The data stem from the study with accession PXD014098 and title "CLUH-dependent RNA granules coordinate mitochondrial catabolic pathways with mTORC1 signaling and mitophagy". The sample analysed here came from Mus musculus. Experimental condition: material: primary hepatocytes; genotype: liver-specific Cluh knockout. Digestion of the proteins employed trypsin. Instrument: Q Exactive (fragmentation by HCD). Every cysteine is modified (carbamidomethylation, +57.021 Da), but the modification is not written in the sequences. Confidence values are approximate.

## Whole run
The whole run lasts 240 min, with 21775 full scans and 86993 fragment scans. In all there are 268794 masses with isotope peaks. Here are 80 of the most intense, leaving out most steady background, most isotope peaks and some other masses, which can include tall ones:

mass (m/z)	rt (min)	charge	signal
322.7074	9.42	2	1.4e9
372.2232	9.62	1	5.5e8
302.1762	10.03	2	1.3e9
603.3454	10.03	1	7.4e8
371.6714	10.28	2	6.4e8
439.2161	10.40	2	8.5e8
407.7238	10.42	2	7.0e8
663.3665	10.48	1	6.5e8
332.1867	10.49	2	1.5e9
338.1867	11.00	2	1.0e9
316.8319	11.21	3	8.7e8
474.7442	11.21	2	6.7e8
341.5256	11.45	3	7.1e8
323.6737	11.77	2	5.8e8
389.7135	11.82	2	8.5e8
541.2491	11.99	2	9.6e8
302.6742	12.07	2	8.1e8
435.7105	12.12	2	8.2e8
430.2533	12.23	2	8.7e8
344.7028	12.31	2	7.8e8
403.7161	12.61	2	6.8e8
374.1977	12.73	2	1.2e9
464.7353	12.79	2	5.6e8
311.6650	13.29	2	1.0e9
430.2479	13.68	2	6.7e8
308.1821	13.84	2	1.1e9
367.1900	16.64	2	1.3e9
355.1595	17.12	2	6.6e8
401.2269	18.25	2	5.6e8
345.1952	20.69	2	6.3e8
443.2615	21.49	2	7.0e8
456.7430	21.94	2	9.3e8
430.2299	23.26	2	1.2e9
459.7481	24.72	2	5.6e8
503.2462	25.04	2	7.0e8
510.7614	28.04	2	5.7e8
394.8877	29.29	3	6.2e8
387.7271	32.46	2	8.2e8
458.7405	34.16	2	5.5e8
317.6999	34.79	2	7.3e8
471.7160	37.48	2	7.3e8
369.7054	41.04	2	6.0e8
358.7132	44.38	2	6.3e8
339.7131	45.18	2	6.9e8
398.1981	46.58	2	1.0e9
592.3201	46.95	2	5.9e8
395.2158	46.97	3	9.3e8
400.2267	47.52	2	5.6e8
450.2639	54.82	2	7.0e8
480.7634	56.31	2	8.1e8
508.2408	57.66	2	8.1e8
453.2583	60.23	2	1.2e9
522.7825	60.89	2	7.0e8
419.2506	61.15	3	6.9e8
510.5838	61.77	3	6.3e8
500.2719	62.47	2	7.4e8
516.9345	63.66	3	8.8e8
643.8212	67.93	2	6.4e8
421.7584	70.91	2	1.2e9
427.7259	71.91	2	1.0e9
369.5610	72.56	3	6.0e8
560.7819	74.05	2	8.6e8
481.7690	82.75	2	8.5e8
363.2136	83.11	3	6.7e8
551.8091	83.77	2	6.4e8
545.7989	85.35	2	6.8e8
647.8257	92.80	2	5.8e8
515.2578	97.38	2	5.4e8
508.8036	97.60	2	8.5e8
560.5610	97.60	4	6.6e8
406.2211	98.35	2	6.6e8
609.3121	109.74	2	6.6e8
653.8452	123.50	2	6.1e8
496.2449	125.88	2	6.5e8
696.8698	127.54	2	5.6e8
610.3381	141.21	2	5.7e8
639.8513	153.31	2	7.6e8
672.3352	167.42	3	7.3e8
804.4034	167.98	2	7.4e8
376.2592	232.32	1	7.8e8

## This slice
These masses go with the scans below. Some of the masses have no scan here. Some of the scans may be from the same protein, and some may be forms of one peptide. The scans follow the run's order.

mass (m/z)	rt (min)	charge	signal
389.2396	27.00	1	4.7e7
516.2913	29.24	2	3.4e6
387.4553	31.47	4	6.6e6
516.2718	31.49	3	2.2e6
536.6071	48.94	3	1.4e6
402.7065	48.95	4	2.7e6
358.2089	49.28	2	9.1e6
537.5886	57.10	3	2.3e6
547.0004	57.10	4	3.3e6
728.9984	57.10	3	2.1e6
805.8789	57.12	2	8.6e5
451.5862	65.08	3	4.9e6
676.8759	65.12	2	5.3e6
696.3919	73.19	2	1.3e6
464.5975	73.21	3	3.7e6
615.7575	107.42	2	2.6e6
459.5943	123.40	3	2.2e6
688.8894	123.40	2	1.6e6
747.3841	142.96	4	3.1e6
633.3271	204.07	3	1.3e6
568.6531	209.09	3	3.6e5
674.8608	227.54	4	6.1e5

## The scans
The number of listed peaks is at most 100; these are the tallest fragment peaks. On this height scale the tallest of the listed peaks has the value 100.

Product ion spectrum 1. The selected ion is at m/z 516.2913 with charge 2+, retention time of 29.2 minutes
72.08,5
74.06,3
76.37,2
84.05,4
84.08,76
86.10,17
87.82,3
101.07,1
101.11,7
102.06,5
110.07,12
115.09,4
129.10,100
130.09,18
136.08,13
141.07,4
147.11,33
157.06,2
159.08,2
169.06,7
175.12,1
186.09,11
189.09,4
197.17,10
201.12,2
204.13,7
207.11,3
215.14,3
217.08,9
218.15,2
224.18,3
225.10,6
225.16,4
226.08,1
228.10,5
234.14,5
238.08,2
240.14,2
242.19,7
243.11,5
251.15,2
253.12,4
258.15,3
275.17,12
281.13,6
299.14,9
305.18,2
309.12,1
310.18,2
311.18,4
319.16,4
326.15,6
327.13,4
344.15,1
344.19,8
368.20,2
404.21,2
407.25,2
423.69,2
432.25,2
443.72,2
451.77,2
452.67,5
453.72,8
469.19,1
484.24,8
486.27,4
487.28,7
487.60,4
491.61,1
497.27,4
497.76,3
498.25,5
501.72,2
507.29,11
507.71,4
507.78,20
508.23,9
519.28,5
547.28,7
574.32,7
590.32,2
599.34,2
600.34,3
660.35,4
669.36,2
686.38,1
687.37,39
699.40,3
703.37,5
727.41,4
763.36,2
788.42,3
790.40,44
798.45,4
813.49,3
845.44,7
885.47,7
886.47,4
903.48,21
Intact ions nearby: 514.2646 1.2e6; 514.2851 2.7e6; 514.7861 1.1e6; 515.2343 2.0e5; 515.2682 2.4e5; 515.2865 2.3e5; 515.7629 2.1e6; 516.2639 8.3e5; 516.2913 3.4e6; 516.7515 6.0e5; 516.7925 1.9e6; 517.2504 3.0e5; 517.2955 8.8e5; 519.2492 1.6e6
Proposed peptide: KLSEGLEGAK (high)
Protein: Nondiscriminating glutamyl-tRNA synthetase EARS2, mitochondrial (Ears2, Q9CXJ1)
Marked peaks: immonium E-H2O at 84.05; immonium K-NH3 at 84.08; immonium L/I at 86.10; a1 at 101.11; immonium E at 102.06; y1-H2O at 129.10; y1-NH3 at 130.09; y1 at 147.11; y2-NH3 at 201.12; y2 at 218.15; b2-H2O at 224.18; b2-NH3 at 225.16; b2 at 242.19; b5 2+ at 258.15; y3 at 275.17; y4 at 404.21; b5-H2O at 497.27; precursor-H2O 2+ at 507.29; precursor-NH3 2+ at 507.78; y6 at 574.32; y7 at 703.37; y8 at 790.40; b9 at 885.47; y9 at 903.48

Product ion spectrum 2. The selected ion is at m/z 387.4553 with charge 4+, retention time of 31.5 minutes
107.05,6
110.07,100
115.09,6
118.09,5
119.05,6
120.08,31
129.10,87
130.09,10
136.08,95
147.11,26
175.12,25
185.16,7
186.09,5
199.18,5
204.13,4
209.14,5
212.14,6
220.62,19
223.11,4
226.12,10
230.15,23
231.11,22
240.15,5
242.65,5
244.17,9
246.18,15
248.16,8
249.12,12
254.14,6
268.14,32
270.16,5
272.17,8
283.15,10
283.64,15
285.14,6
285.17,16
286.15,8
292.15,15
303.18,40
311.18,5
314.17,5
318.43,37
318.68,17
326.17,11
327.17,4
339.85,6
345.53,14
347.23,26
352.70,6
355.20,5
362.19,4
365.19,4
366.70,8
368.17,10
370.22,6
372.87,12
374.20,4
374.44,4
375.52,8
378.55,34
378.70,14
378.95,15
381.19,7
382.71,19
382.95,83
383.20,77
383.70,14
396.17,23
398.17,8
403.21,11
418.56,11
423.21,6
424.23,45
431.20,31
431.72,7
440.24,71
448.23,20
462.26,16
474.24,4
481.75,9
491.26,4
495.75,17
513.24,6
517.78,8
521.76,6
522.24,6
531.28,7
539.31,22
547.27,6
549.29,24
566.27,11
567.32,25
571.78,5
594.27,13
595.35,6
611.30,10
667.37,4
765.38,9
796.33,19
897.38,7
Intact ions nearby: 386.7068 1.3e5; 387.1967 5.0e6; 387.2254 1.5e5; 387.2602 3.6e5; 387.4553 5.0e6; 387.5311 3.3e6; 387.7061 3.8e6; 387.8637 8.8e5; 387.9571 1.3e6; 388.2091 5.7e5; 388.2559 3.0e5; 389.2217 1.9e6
Proposed peptide: EFHVRNPQVHQR (high)
Protein: Platelet-activating factor acetylhydrolase 2, cytoplasmic (Pafah2, Q8VDG7)
Marked peaks: immonium H at 110.07; immonium F at 120.08; y1 at 175.12; y3 2+ at 220.62; internal-PQ at 226.12; a2 at 249.12; y4 2+ at 270.16; internal-FH at 285.14; y2-H2O at 285.17; y2-NH3 at 286.15; y2 at 303.18; y10 4+ at 318.43; y10 4+ iso1 at 318.68; b5-H2O 2+ at 326.17; y8 3+ at 345.53; y11 4+ at 355.20; internal-QVH at 365.19; y6-NH3 2+ at 374.20; y9 3+ at 378.55; y6 2+ at 382.71; precursor-H2O 4+ at 382.95; precursor-NH3 4+ at 383.20; b3-H2O at 396.17; y3-NH3 at 423.21; y10 3+ at 424.23; b7-H2O 2+ at 431.72; y3 at 440.24; b8-H2O 2+ at 495.75; b4 at 513.24; y8 2+ at 517.78; y4 at 539.31; y9 2+ at 567.32; y5 at 667.37; b6-H2O at 765.38

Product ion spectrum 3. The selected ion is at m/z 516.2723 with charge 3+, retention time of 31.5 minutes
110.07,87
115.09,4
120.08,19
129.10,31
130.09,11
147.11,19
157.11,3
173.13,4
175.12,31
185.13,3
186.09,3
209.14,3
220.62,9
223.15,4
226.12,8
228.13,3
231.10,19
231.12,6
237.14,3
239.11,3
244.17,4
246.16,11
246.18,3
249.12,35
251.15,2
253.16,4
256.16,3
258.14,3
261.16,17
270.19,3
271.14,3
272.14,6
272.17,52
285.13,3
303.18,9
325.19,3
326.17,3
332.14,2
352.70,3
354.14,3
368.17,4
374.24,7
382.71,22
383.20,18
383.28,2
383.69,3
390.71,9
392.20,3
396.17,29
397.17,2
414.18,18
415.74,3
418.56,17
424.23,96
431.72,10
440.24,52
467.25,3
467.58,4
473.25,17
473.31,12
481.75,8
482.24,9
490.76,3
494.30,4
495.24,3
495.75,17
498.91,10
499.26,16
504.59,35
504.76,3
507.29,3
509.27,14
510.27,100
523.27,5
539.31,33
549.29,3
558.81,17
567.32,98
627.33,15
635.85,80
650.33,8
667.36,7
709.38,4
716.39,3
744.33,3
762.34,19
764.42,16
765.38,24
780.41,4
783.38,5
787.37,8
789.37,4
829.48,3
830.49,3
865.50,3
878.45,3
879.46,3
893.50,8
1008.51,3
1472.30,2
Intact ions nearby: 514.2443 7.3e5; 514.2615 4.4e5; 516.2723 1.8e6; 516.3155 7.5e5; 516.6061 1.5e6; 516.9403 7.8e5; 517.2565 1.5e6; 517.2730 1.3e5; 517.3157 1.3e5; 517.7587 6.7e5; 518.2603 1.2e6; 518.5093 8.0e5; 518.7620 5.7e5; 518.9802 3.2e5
The same neutral mass as scan 2, at another charge and at about the same time. Shared peaks include scan 2's y2, y3, y3 2+, y4, y5, y6 2+, y9 2+ and y10 3+.
Proposed peptide: EFHVRNPQVHQR (high)
Protein: Platelet-activating factor acetylhydrolase 2, cytoplasmic (Pafah2, Q8VDG7)
Marked peaks: immonium H at 110.07; immonium F at 120.08; y1-H2O at 157.11; y1 at 175.12; internal-HV-CO at 209.14; y3 2+ at 220.62; internal-PQ at 226.12; internal-QV at 228.13; internal-HV at 237.14; a2 at 249.12; internal-FH at 285.13; y2 at 303.18; internal-PQV at 325.19; b5-H2O 2+ at 326.17; y6 2+ at 382.71; b6-H2O 2+ at 383.20; b6-NH3 2+ at 383.69; b6 2+ at 392.20; b3-H2O at 396.17; b3 at 414.18; y10 3+ at 424.23; b7-H2O 2+ at 431.72; y3 at 440.24; b4-H2O at 495.24; b8-H2O 2+ at 495.75; b8 2+ at 504.76; y8-NH3 2+ at 509.27; precursor-H2O 3+ at 510.27; y4 at 539.31; y9-NH3 2+ at 558.81; y9 2+ at 567.32; y10-NH3 2+ at 627.33; y10 2+ at 635.85; y5-NH3 at 650.33; y5 at 667.36; y11 2+ at 709.38; y6 at 764.42; b6-H2O at 765.38; b6 at 783.38; y7 at 878.45; b8 at 1008.51

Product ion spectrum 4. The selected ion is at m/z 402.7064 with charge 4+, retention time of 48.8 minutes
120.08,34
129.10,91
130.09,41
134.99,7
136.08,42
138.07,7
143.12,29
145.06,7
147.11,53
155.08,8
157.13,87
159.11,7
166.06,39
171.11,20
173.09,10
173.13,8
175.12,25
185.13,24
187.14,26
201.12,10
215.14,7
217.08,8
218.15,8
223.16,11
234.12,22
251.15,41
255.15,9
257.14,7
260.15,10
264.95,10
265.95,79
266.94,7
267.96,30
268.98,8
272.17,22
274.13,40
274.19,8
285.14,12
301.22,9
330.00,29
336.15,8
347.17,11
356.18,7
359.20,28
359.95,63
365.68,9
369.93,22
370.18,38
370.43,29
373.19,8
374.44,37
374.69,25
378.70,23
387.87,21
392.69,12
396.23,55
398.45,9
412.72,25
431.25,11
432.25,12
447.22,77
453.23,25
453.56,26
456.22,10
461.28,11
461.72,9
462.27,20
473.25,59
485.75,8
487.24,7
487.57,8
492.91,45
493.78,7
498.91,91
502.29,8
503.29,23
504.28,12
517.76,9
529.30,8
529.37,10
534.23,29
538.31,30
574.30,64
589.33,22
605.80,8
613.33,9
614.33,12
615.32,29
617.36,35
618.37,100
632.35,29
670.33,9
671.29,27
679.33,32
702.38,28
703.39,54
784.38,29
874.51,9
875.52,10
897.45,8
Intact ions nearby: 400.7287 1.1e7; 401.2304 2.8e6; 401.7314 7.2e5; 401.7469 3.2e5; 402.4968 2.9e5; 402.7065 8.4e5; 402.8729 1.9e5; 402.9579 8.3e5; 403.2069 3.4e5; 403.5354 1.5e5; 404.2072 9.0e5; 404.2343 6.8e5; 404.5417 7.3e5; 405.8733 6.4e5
Proposed peptide: IHFDRDLHTNSPR (high)
Protein: Phosphatidylserine decarboxylase proenzyme, mitochondrial (Pisd, Q8BSF4)
Marked peaks: immonium F at 120.08; y1 at 175.12; a2 at 223.16; b2 at 251.15; y2-NH3 at 255.15; y2 at 272.17; y6-H2O 2+ at 347.17; y6 2+ at 356.18; y3 at 359.20; y12 4+ at 374.44; y12 4+ iso1 at 374.69; b6 2+ at 392.69; precursor-NH3 4+ at 398.45; y7 2+ at 412.72; y11 3+ at 453.23; y11 3+ iso1 at 453.56; y4-NH3 at 456.22; y8-NH3 2+ at 461.72; y4 at 473.25; y12 3+ at 498.91; b8 2+ at 517.76; internal-FDRD at 534.23; y5 at 574.30; y10 2+ at 605.80; y11-H2O 2+ at 670.33; y11 2+ at 679.33; b6 at 784.38; b7 at 897.45

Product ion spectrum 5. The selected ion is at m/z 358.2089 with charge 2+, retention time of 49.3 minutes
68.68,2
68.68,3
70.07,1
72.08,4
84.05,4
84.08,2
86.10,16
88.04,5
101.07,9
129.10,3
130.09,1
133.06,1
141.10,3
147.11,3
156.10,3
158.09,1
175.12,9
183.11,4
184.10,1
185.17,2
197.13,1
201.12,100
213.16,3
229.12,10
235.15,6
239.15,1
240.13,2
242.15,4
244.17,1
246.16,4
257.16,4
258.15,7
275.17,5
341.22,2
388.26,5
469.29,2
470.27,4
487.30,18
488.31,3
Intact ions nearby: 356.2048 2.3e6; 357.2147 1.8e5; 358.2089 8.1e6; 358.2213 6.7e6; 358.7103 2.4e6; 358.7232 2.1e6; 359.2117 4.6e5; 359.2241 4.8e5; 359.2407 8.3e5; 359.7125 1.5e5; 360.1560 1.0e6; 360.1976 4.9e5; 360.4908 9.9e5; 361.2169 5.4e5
Proposed peptide: no reliable match

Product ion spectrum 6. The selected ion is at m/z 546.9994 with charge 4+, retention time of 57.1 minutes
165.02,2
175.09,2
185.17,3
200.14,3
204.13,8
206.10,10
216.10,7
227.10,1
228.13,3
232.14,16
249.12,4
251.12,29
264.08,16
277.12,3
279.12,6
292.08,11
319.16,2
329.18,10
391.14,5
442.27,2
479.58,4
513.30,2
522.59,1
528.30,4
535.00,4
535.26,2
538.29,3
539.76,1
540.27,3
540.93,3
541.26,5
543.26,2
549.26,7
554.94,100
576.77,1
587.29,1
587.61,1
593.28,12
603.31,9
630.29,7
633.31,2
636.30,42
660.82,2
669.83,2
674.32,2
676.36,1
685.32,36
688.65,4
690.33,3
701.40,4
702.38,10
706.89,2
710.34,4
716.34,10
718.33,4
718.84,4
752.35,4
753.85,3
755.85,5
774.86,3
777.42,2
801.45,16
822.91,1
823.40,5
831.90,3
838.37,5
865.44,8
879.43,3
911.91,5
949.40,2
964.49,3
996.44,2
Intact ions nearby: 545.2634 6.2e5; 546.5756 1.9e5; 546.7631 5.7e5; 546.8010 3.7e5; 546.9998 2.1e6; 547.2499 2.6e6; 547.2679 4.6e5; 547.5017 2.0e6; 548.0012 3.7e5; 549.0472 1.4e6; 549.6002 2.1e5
Proposed peptide: MFEDPETTRQMQSTRDGR (fairly high)
Protein: Eukaryotic translation initiation factor 3 subunit E (Eif3e, P60229)
Marked peaks: internal-QS at 216.10; internal-PE at 227.10; y2 at 232.14; internal-FE-CO at 249.12; a2 at 251.12; internal-FE at 277.12; b2 at 279.12; y12 3+ at 479.58; y13 3+ at 522.59; y9 2+ at 539.76; y14 3+ at 554.94; y5-NH3 at 587.29; y15 3+ at 593.28; y16 3+ at 636.30; y6-NH3 at 674.32; y17 3+ at 685.32; y12-NH3 2+ at 710.34; y13-NH3 2+ at 774.86; y14-H2O 2+ at 822.91; y14-NH3 2+ at 823.40; y14 2+ at 831.90

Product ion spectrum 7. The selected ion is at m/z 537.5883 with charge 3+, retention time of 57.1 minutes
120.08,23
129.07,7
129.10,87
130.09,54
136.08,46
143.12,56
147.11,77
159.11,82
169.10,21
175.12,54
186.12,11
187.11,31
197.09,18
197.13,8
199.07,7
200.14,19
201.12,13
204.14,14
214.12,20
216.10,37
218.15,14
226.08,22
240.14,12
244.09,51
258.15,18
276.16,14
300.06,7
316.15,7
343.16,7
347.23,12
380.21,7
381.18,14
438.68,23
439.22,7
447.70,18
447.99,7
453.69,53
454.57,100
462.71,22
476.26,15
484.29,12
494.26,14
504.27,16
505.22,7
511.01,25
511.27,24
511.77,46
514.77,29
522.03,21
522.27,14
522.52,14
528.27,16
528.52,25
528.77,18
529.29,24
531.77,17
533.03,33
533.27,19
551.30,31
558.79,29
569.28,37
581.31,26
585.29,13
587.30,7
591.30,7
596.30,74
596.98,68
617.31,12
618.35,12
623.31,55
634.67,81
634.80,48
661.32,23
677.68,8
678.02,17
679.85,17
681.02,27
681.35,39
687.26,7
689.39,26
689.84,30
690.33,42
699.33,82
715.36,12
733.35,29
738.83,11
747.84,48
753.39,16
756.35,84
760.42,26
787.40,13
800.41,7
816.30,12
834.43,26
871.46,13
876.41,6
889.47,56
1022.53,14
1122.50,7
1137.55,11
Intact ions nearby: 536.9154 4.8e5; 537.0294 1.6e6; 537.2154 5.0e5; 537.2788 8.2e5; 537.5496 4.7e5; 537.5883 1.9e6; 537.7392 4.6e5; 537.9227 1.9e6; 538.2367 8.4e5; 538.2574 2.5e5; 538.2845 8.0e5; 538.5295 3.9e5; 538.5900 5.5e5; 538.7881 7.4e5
Proposed peptide: VNEMDGERLQYEK (high)
Protein: Liprin-beta-1 (Ppfibp1, Q8C8U0)
Marked peaks: y1-H2O at 129.10; y1-NH3 at 130.09; immonium Y at 136.08; y1 at 147.11; a2 at 186.12; b2-NH3 at 197.09; b2 at 214.12; y2-H2O at 258.15; y2 at 276.16; b3 at 343.16; y3 at 439.22; y8 2+ at 511.77; y9 2+ at 569.28; y10 2+ at 634.80; y11 2+ at 699.33; y12-NH3 2+ at 747.84; y12 2+ at 756.35; y8 at 1022.53; y9 at 1137.55

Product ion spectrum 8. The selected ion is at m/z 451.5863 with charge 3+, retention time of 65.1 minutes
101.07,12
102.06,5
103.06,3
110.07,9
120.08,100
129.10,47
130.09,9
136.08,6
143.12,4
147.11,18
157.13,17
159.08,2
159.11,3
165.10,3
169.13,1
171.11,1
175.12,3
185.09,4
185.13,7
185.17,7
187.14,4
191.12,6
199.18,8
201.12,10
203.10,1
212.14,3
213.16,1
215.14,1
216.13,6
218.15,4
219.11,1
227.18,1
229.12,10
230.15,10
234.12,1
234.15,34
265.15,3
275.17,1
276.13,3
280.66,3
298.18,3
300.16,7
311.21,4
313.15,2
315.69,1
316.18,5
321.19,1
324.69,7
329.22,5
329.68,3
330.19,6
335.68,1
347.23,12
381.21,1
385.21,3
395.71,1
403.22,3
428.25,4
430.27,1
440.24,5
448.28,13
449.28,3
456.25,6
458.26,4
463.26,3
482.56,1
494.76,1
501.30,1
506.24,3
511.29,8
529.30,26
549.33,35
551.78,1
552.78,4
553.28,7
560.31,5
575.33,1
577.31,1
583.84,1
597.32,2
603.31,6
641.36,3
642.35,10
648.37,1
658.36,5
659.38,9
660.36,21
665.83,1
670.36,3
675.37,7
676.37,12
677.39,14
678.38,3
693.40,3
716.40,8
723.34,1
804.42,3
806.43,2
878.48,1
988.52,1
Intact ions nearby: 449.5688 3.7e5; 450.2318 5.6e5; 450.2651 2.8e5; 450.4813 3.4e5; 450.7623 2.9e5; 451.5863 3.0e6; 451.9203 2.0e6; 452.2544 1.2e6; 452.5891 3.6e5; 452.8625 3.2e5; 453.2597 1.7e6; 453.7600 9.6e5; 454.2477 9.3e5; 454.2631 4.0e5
Proposed peptide: TKVEAFQTTISK (high)
Protein: Proteasome activator complex subunit 2 (Psme2, P97372)
Marked peaks: immonium Q at 101.07; immonium E at 102.06; immonium F at 120.08; y1-H2O at 129.10; y1-NH3 at 130.09; y1 at 147.11; internal-TT-H2O at 185.09; internal-TI-CO at 187.14; internal-AF-CO at 191.12; internal-IS at 201.12; internal-TT at 203.10; b2-H2O at 212.14; internal-TI at 215.14; y2-H2O at 216.13; internal-AF at 219.11; internal-VE at 229.12; b2 at 230.15; y2 at 234.15; b5 2+ at 265.15; y5 2+ at 275.17; internal-FQ at 276.13; internal-VEA at 300.16; b3-H2O at 311.21; b3 at 329.22; b6-H2O 2+ at 329.68; y6-H2O 2+ at 330.19; y3 at 347.23; internal-TTIS at 403.22; internal-KVEA at 428.25; y4-H2O at 430.27; y4 at 448.28; b4 at 458.26; b9-H2O 2+ at 494.76; a5 at 501.30; b5-H2O at 511.29; b5 at 529.30; y5 at 549.33; b10 2+ at 560.31; a6 at 648.37; b6-H2O at 658.36; y6-H2O at 659.38; y6-NH3 at 660.36; b6 at 676.37; y6 at 677.39; b7 at 804.42; y7-H2O at 806.43; y8-NH3 at 878.48; b9-H2O at 988.52

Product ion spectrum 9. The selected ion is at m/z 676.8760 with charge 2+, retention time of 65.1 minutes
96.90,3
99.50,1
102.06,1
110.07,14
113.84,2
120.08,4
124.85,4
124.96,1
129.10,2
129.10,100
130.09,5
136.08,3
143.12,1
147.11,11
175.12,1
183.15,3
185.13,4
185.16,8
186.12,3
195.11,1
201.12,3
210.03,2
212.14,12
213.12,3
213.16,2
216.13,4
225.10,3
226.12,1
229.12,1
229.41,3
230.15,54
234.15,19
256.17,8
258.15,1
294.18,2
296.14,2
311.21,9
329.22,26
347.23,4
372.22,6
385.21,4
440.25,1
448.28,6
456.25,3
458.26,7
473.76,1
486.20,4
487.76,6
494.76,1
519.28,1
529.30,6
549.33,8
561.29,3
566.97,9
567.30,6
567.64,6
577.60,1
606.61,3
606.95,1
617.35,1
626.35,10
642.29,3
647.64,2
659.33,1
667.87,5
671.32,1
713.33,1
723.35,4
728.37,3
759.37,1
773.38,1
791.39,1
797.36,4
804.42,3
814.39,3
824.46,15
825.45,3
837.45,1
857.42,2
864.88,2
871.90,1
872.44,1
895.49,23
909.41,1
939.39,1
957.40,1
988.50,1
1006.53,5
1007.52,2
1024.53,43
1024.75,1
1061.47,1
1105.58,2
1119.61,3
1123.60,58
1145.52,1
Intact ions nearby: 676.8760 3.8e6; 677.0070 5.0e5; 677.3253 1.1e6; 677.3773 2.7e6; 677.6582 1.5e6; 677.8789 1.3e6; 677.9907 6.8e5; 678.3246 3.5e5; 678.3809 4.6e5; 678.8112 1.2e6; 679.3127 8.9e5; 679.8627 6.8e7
Same neutral mass as scan 8, in a different charge state and at about the same time. Recurring here: that scan's b4, b5, b7, y1, y2, y3, y4 and y5.
Proposed peptide: TKVEAFQTTISK (high)
Protein: Proteasome activator complex subunit 2 (Psme2, P97372)
Marked peaks: immonium E at 102.06; immonium F at 120.08; y1-H2O at 129.10; y1-NH3 at 130.09; y1 at 147.11; internal-IS at 201.12; b2-H2O at 212.14; b2-NH3 at 213.12; y2-H2O at 216.13; internal-VE at 229.12; b2 at 230.15; y2 at 234.15; b3-H2O at 311.21; b3 at 329.22; y3 at 347.23; b4-H2O at 440.25; y4 at 448.28; b4 at 458.26; b9-H2O 2+ at 494.76; b5 at 529.30; y5 at 549.33; y11-H2O 2+ at 617.35; y11 2+ at 626.35; b6-NH3 at 659.33; precursor-H2O 2+ at 667.87; b7 at 804.42; y7 at 824.46; y8 at 895.49; b9 at 1006.53; y9-NH3 at 1007.52; y9 at 1024.53; y10-H2O at 1105.58; b10 at 1119.61; y10 at 1123.60

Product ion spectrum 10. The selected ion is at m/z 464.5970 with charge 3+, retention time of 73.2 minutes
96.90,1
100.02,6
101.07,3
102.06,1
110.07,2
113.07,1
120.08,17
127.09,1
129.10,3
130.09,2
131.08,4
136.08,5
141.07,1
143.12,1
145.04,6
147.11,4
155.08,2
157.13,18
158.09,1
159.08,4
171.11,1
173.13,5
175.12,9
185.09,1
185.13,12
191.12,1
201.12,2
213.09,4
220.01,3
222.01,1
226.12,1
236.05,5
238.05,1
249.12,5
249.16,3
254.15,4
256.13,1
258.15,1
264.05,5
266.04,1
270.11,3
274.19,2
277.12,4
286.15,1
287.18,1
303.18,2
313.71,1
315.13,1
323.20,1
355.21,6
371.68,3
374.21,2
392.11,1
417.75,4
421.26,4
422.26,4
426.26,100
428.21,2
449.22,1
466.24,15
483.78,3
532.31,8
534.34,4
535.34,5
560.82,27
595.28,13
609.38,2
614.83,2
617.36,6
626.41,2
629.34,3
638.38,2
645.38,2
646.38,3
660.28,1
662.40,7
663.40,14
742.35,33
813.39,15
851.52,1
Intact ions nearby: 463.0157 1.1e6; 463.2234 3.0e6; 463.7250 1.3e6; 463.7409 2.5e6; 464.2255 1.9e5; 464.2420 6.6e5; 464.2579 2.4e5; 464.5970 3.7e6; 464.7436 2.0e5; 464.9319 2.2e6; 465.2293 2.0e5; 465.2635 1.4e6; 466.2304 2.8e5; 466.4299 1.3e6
Proposed peptide: ASLGPDPGAPVRVR (high)
Protein: Nondiscriminating glutamyl-tRNA synthetase EARS2, mitochondrial (Ears2, Q9CXJ1)
Marked peaks: a2 at 131.08; b2-H2O at 141.07; y1-NH3 at 158.09; b2 at 159.08; y1 at 175.12; internal-PGA at 226.12; b3-H2O at 254.15; internal-SLG at 258.15; internal-GPD at 270.11; y2 at 274.19; y5 2+ at 313.71; y11 3+ at 374.21; y8-NH3 2+ at 417.75; y8 2+ at 426.26; y9 2+ at 483.78; y10 2+ at 532.31; y11 2+ at 560.82; y5-NH3 at 609.38; y12 2+ at 617.36; y5 at 626.41; y8 at 851.52

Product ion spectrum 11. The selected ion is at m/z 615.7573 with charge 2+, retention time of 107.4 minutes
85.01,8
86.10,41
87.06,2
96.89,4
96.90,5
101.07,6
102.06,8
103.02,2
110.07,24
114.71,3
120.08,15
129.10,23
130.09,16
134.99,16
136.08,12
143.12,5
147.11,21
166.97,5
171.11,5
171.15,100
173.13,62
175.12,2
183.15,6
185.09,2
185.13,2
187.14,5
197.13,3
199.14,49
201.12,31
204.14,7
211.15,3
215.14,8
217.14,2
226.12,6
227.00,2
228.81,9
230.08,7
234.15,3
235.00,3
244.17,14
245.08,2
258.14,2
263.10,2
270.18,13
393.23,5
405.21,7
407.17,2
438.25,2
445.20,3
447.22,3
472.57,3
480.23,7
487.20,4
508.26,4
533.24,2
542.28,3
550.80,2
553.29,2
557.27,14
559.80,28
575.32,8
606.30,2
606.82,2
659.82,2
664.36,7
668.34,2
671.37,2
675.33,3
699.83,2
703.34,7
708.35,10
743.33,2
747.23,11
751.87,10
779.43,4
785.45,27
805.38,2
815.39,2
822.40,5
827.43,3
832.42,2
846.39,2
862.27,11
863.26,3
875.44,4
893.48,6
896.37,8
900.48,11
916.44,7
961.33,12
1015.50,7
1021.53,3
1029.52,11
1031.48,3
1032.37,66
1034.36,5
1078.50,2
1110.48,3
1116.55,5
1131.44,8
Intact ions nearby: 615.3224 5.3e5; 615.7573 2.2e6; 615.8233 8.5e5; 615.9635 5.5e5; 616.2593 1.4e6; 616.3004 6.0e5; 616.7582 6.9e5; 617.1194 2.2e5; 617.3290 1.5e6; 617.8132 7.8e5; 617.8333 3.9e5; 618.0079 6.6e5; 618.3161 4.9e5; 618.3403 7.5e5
Proposed peptide: none found

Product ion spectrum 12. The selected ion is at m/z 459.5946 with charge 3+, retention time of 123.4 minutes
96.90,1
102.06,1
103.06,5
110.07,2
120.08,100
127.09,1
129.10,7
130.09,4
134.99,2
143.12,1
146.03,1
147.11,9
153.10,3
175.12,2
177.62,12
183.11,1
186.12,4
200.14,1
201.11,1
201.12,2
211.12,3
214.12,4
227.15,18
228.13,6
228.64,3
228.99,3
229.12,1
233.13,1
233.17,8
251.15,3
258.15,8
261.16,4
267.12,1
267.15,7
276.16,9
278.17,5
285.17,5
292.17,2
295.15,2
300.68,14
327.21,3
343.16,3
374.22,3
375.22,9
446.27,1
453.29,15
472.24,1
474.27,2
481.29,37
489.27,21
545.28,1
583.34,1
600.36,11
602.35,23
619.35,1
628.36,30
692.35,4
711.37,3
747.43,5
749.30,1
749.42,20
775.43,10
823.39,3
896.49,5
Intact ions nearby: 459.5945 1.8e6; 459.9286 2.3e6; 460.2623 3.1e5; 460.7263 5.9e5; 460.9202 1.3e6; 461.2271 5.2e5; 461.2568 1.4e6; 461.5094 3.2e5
Proposed peptide: ARGPVFFINVEK (high)
Protein: Platelet-activating factor acetylhydrolase 2, cytoplasmic (Pafah2, Q8VDG7)
Marked peaks: immonium E at 102.06; immonium F at 120.08; y1-H2O at 129.10; y1-NH3 at 130.09; y1 at 147.11; internal-NV-CO at 186.12; internal-VE-CO at 201.12; b2-NH3 at 211.12; internal-NV at 214.12; internal-VE at 229.12; internal-FI-CO at 233.17; y2-H2O at 258.15; internal-FI at 261.16; internal-FF-CO at 267.15; y2 at 276.16; b3 at 285.17; internal-FF at 295.15; internal-INV at 327.21; internal-NVE at 343.16; a5 at 453.29; y4-NH3 at 472.24; internal-FINV at 474.27; b5 at 481.29; y4 at 489.27; a6 at 600.36; y5 at 602.35; b6 at 628.36; a7 at 747.43; y6 at 749.42; b7 at 775.43; y7 at 896.49

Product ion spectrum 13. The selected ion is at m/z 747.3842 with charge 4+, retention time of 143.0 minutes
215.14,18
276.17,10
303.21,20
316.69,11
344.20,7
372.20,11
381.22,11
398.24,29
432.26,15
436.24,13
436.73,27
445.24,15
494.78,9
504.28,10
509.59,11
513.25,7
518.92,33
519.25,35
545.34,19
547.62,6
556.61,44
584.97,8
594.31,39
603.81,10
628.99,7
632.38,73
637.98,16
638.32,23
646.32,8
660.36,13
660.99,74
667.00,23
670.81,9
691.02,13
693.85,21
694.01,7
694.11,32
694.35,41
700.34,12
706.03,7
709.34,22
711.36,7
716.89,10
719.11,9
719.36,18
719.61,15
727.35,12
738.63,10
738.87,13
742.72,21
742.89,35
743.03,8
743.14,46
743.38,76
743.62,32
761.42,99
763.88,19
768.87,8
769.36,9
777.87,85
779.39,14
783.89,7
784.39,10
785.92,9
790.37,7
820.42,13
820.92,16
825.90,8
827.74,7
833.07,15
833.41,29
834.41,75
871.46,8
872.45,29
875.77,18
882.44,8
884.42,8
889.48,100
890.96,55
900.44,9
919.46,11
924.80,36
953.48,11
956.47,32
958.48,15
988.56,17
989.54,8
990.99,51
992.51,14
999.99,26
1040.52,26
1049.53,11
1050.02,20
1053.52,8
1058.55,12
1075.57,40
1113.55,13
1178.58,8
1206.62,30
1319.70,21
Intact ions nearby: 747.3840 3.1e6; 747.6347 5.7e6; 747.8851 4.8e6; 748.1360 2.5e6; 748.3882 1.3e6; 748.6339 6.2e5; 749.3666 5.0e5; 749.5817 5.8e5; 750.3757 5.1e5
Proposed peptide: no confident match

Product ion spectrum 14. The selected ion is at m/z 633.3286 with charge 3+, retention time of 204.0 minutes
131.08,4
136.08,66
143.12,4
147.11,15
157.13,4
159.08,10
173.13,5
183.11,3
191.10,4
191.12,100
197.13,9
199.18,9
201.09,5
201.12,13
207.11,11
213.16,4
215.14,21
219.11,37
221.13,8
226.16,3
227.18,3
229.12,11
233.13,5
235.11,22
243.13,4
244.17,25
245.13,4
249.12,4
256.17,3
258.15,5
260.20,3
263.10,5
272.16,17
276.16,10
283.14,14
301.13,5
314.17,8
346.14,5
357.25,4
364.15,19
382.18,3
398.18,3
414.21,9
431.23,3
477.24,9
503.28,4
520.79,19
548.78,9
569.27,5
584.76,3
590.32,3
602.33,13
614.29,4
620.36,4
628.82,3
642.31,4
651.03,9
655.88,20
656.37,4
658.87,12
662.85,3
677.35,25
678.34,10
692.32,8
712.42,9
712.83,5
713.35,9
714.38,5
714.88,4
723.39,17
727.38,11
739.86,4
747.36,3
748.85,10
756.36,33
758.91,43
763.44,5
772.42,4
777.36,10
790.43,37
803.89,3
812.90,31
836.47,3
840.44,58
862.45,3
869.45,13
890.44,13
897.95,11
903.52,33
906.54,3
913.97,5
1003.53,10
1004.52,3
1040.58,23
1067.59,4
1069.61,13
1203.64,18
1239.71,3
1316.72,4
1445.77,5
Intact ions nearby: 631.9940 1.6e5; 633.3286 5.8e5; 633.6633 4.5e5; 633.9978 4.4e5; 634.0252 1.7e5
Proposed peptide: AFYAELYHIISSNLEK (high)
Protein: Proteasome activator complex subunit 2 (Psme2, P97372)
Marked peaks: immonium Y at 136.08; y1 at 147.11; internal-IS-CO at 173.13; internal-IS-H2O at 183.11; a2 at 191.12; internal-II-CO at 199.18; internal-AE at 201.09; internal-IS at 201.12; internal-YA-CO at 207.11; internal-EL-CO at 215.14; b2 at 219.11; internal-II at 227.18; internal-YA at 235.11; internal-EL at 243.13; y2-H2O at 258.15; y2 at 276.16; internal-YH at 301.13; internal-AEL at 314.17; internal-YAE-H2O at 346.14; internal-YAE at 364.15; b3 at 382.18; internal-LYH at 414.21; internal-YAEL at 477.24; y4 at 503.28; y9 2+ at 520.79; y5 at 590.32; y10 2+ at 602.33; y11 2+ at 658.87; y6 at 677.35; y12-H2O 2+ at 714.38; y12-NH3 2+ at 714.88; y12 2+ at 723.39; y13 2+ at 758.91; y7-H2O at 772.42; y7 at 790.43; y14 2+ at 840.44; y8 at 903.52; y15 2+ at 913.97; y9 at 1040.58; y10 at 1203.64; y11 at 1316.72; y12 at 1445.77

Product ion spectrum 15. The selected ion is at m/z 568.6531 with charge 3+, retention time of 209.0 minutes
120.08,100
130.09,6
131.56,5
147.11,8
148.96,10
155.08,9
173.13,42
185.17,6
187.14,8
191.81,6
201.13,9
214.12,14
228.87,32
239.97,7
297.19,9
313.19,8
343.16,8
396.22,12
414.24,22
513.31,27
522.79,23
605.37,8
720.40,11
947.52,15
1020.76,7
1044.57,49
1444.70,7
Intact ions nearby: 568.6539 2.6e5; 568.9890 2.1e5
Proposed peptide: TVVNVFPGGLDLMTLK (high)
Protein: Platelet-activating factor acetylhydrolase 2, cytoplasmic (Pafah2, Q8VDG7)
Marked peaks: immonium F at 120.08; y1-NH3 at 130.09; y1 at 147.11; internal-PG at 155.08; a2 at 173.13; b2 at 201.13; internal-VN at 214.12; internal-VVN at 313.19; internal-GGLD at 343.16; b4-H2O at 396.22; b4 at 414.24; b5 at 513.31; y10 2+ at 522.79; y5 at 605.37; y6 at 720.40; y9 at 947.52; y10 at 1044.57

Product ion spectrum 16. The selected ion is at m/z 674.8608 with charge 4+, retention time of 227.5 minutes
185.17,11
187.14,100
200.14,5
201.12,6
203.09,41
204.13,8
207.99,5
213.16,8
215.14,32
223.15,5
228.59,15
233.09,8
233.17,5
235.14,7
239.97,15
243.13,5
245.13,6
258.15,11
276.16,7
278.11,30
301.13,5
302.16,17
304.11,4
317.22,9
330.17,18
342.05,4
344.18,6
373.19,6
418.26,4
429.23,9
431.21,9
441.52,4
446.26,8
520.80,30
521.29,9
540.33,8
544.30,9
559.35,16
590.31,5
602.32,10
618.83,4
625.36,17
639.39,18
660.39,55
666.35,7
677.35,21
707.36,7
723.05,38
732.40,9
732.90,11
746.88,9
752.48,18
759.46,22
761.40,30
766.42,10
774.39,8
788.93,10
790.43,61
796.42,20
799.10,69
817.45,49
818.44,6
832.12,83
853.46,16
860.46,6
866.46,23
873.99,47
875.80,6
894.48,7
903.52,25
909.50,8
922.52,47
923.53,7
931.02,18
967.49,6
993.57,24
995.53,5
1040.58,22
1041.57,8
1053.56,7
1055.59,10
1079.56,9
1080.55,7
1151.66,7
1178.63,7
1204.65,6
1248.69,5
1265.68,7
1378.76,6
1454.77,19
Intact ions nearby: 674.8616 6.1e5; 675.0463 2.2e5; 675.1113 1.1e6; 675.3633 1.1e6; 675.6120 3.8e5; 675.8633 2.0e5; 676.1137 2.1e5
Against scan 14, the neutral mass is about 798.45 Da heavier. Recurring here: that scan's y2, y5, y6, y7, y8, y9, y9 2+ and y10 2+.
Proposed peptide: AMVLDLRAFYAELYHIISSNLEK (high)
Protein: Proteasome activator complex subunit 2 (Psme2, P97372)
Marked peaks: b2 at 203.09; y2-H2O at 258.15; y2 at 276.16; b3 at 302.16; y6-H2O 2+ at 330.17; y9 2+ at 520.80; y5 at 590.31; y10 2+ at 602.32; y6 at 677.35; y18 3+ at 723.05; y19 3+ at 761.40; y7 at 790.43; y20 3+ at 799.10; y21 3+ at 832.12; b8-NH3 at 853.46; y22 3+ at 875.80; y8 at 903.52; y9 at 1040.58

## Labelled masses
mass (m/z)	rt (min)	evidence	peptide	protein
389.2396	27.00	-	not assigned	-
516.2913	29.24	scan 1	KLSEGLEGAK	Ears2
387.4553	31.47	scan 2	EFHVRNPQVHQR	Pafah2
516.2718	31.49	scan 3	EFHVRNPQVHQR	Pafah2
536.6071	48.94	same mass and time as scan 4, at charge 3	IHFDRDLHTNSPR	Pisd
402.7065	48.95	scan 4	IHFDRDLHTNSPR	Pisd
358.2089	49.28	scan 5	not assigned	-
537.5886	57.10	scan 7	VNEMDGERLQYEK	Ppfibp1
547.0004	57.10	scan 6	MFEDPETTRQMQSTRDGR	Eif3e
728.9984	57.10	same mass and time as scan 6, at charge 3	MFEDPETTRQMQSTRDGR	Eif3e
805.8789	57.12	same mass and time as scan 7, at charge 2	VNEMDGERLQYEK	Ppfibp1
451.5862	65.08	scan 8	TKVEAFQTTISK	Psme2
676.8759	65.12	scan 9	TKVEAFQTTISK	Psme2
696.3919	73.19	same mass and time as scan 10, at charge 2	ASLGPDPGAPVRVR	Ears2
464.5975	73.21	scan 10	ASLGPDPGAPVRVR	Ears2
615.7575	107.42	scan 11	not assigned	-
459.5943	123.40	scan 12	ARGPVFFINVEK	Pafah2
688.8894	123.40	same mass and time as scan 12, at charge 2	ARGPVFFINVEK	Pafah2
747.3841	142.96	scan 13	not assigned	-
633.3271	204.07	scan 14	AFYAELYHIISSNLEK	Psme2
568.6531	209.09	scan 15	TVVNVFPGGLDLMTLK	Pafah2
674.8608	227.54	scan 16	AMVLDLRAFYAELYHIISSNLEK	Psme2

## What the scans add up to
- Scans 1 and 10: 2 peptides of Nondiscriminating glutamyl-tRNA synthetase EARS2, mitochondrial (Ears2, Q9CXJ1). These scans cover residues 27-40 and 471-480 of its 523 residues.
- Scans 2, 3, 12 and 15: 3 peptides of Platelet-activating factor acetylhydrolase 2, cytoplasmic (Pafah2, Q8VDG7). These scans cover residues 175-186, 205-220 and 271-282 of its 390 residues.
- Scans 8, 9, 14 and 16: 3 peptides of Proteasome activator complex subunit 2 (Psme2, P97372). These scans cover residues 155-166 and 204-226 of its 239 residues.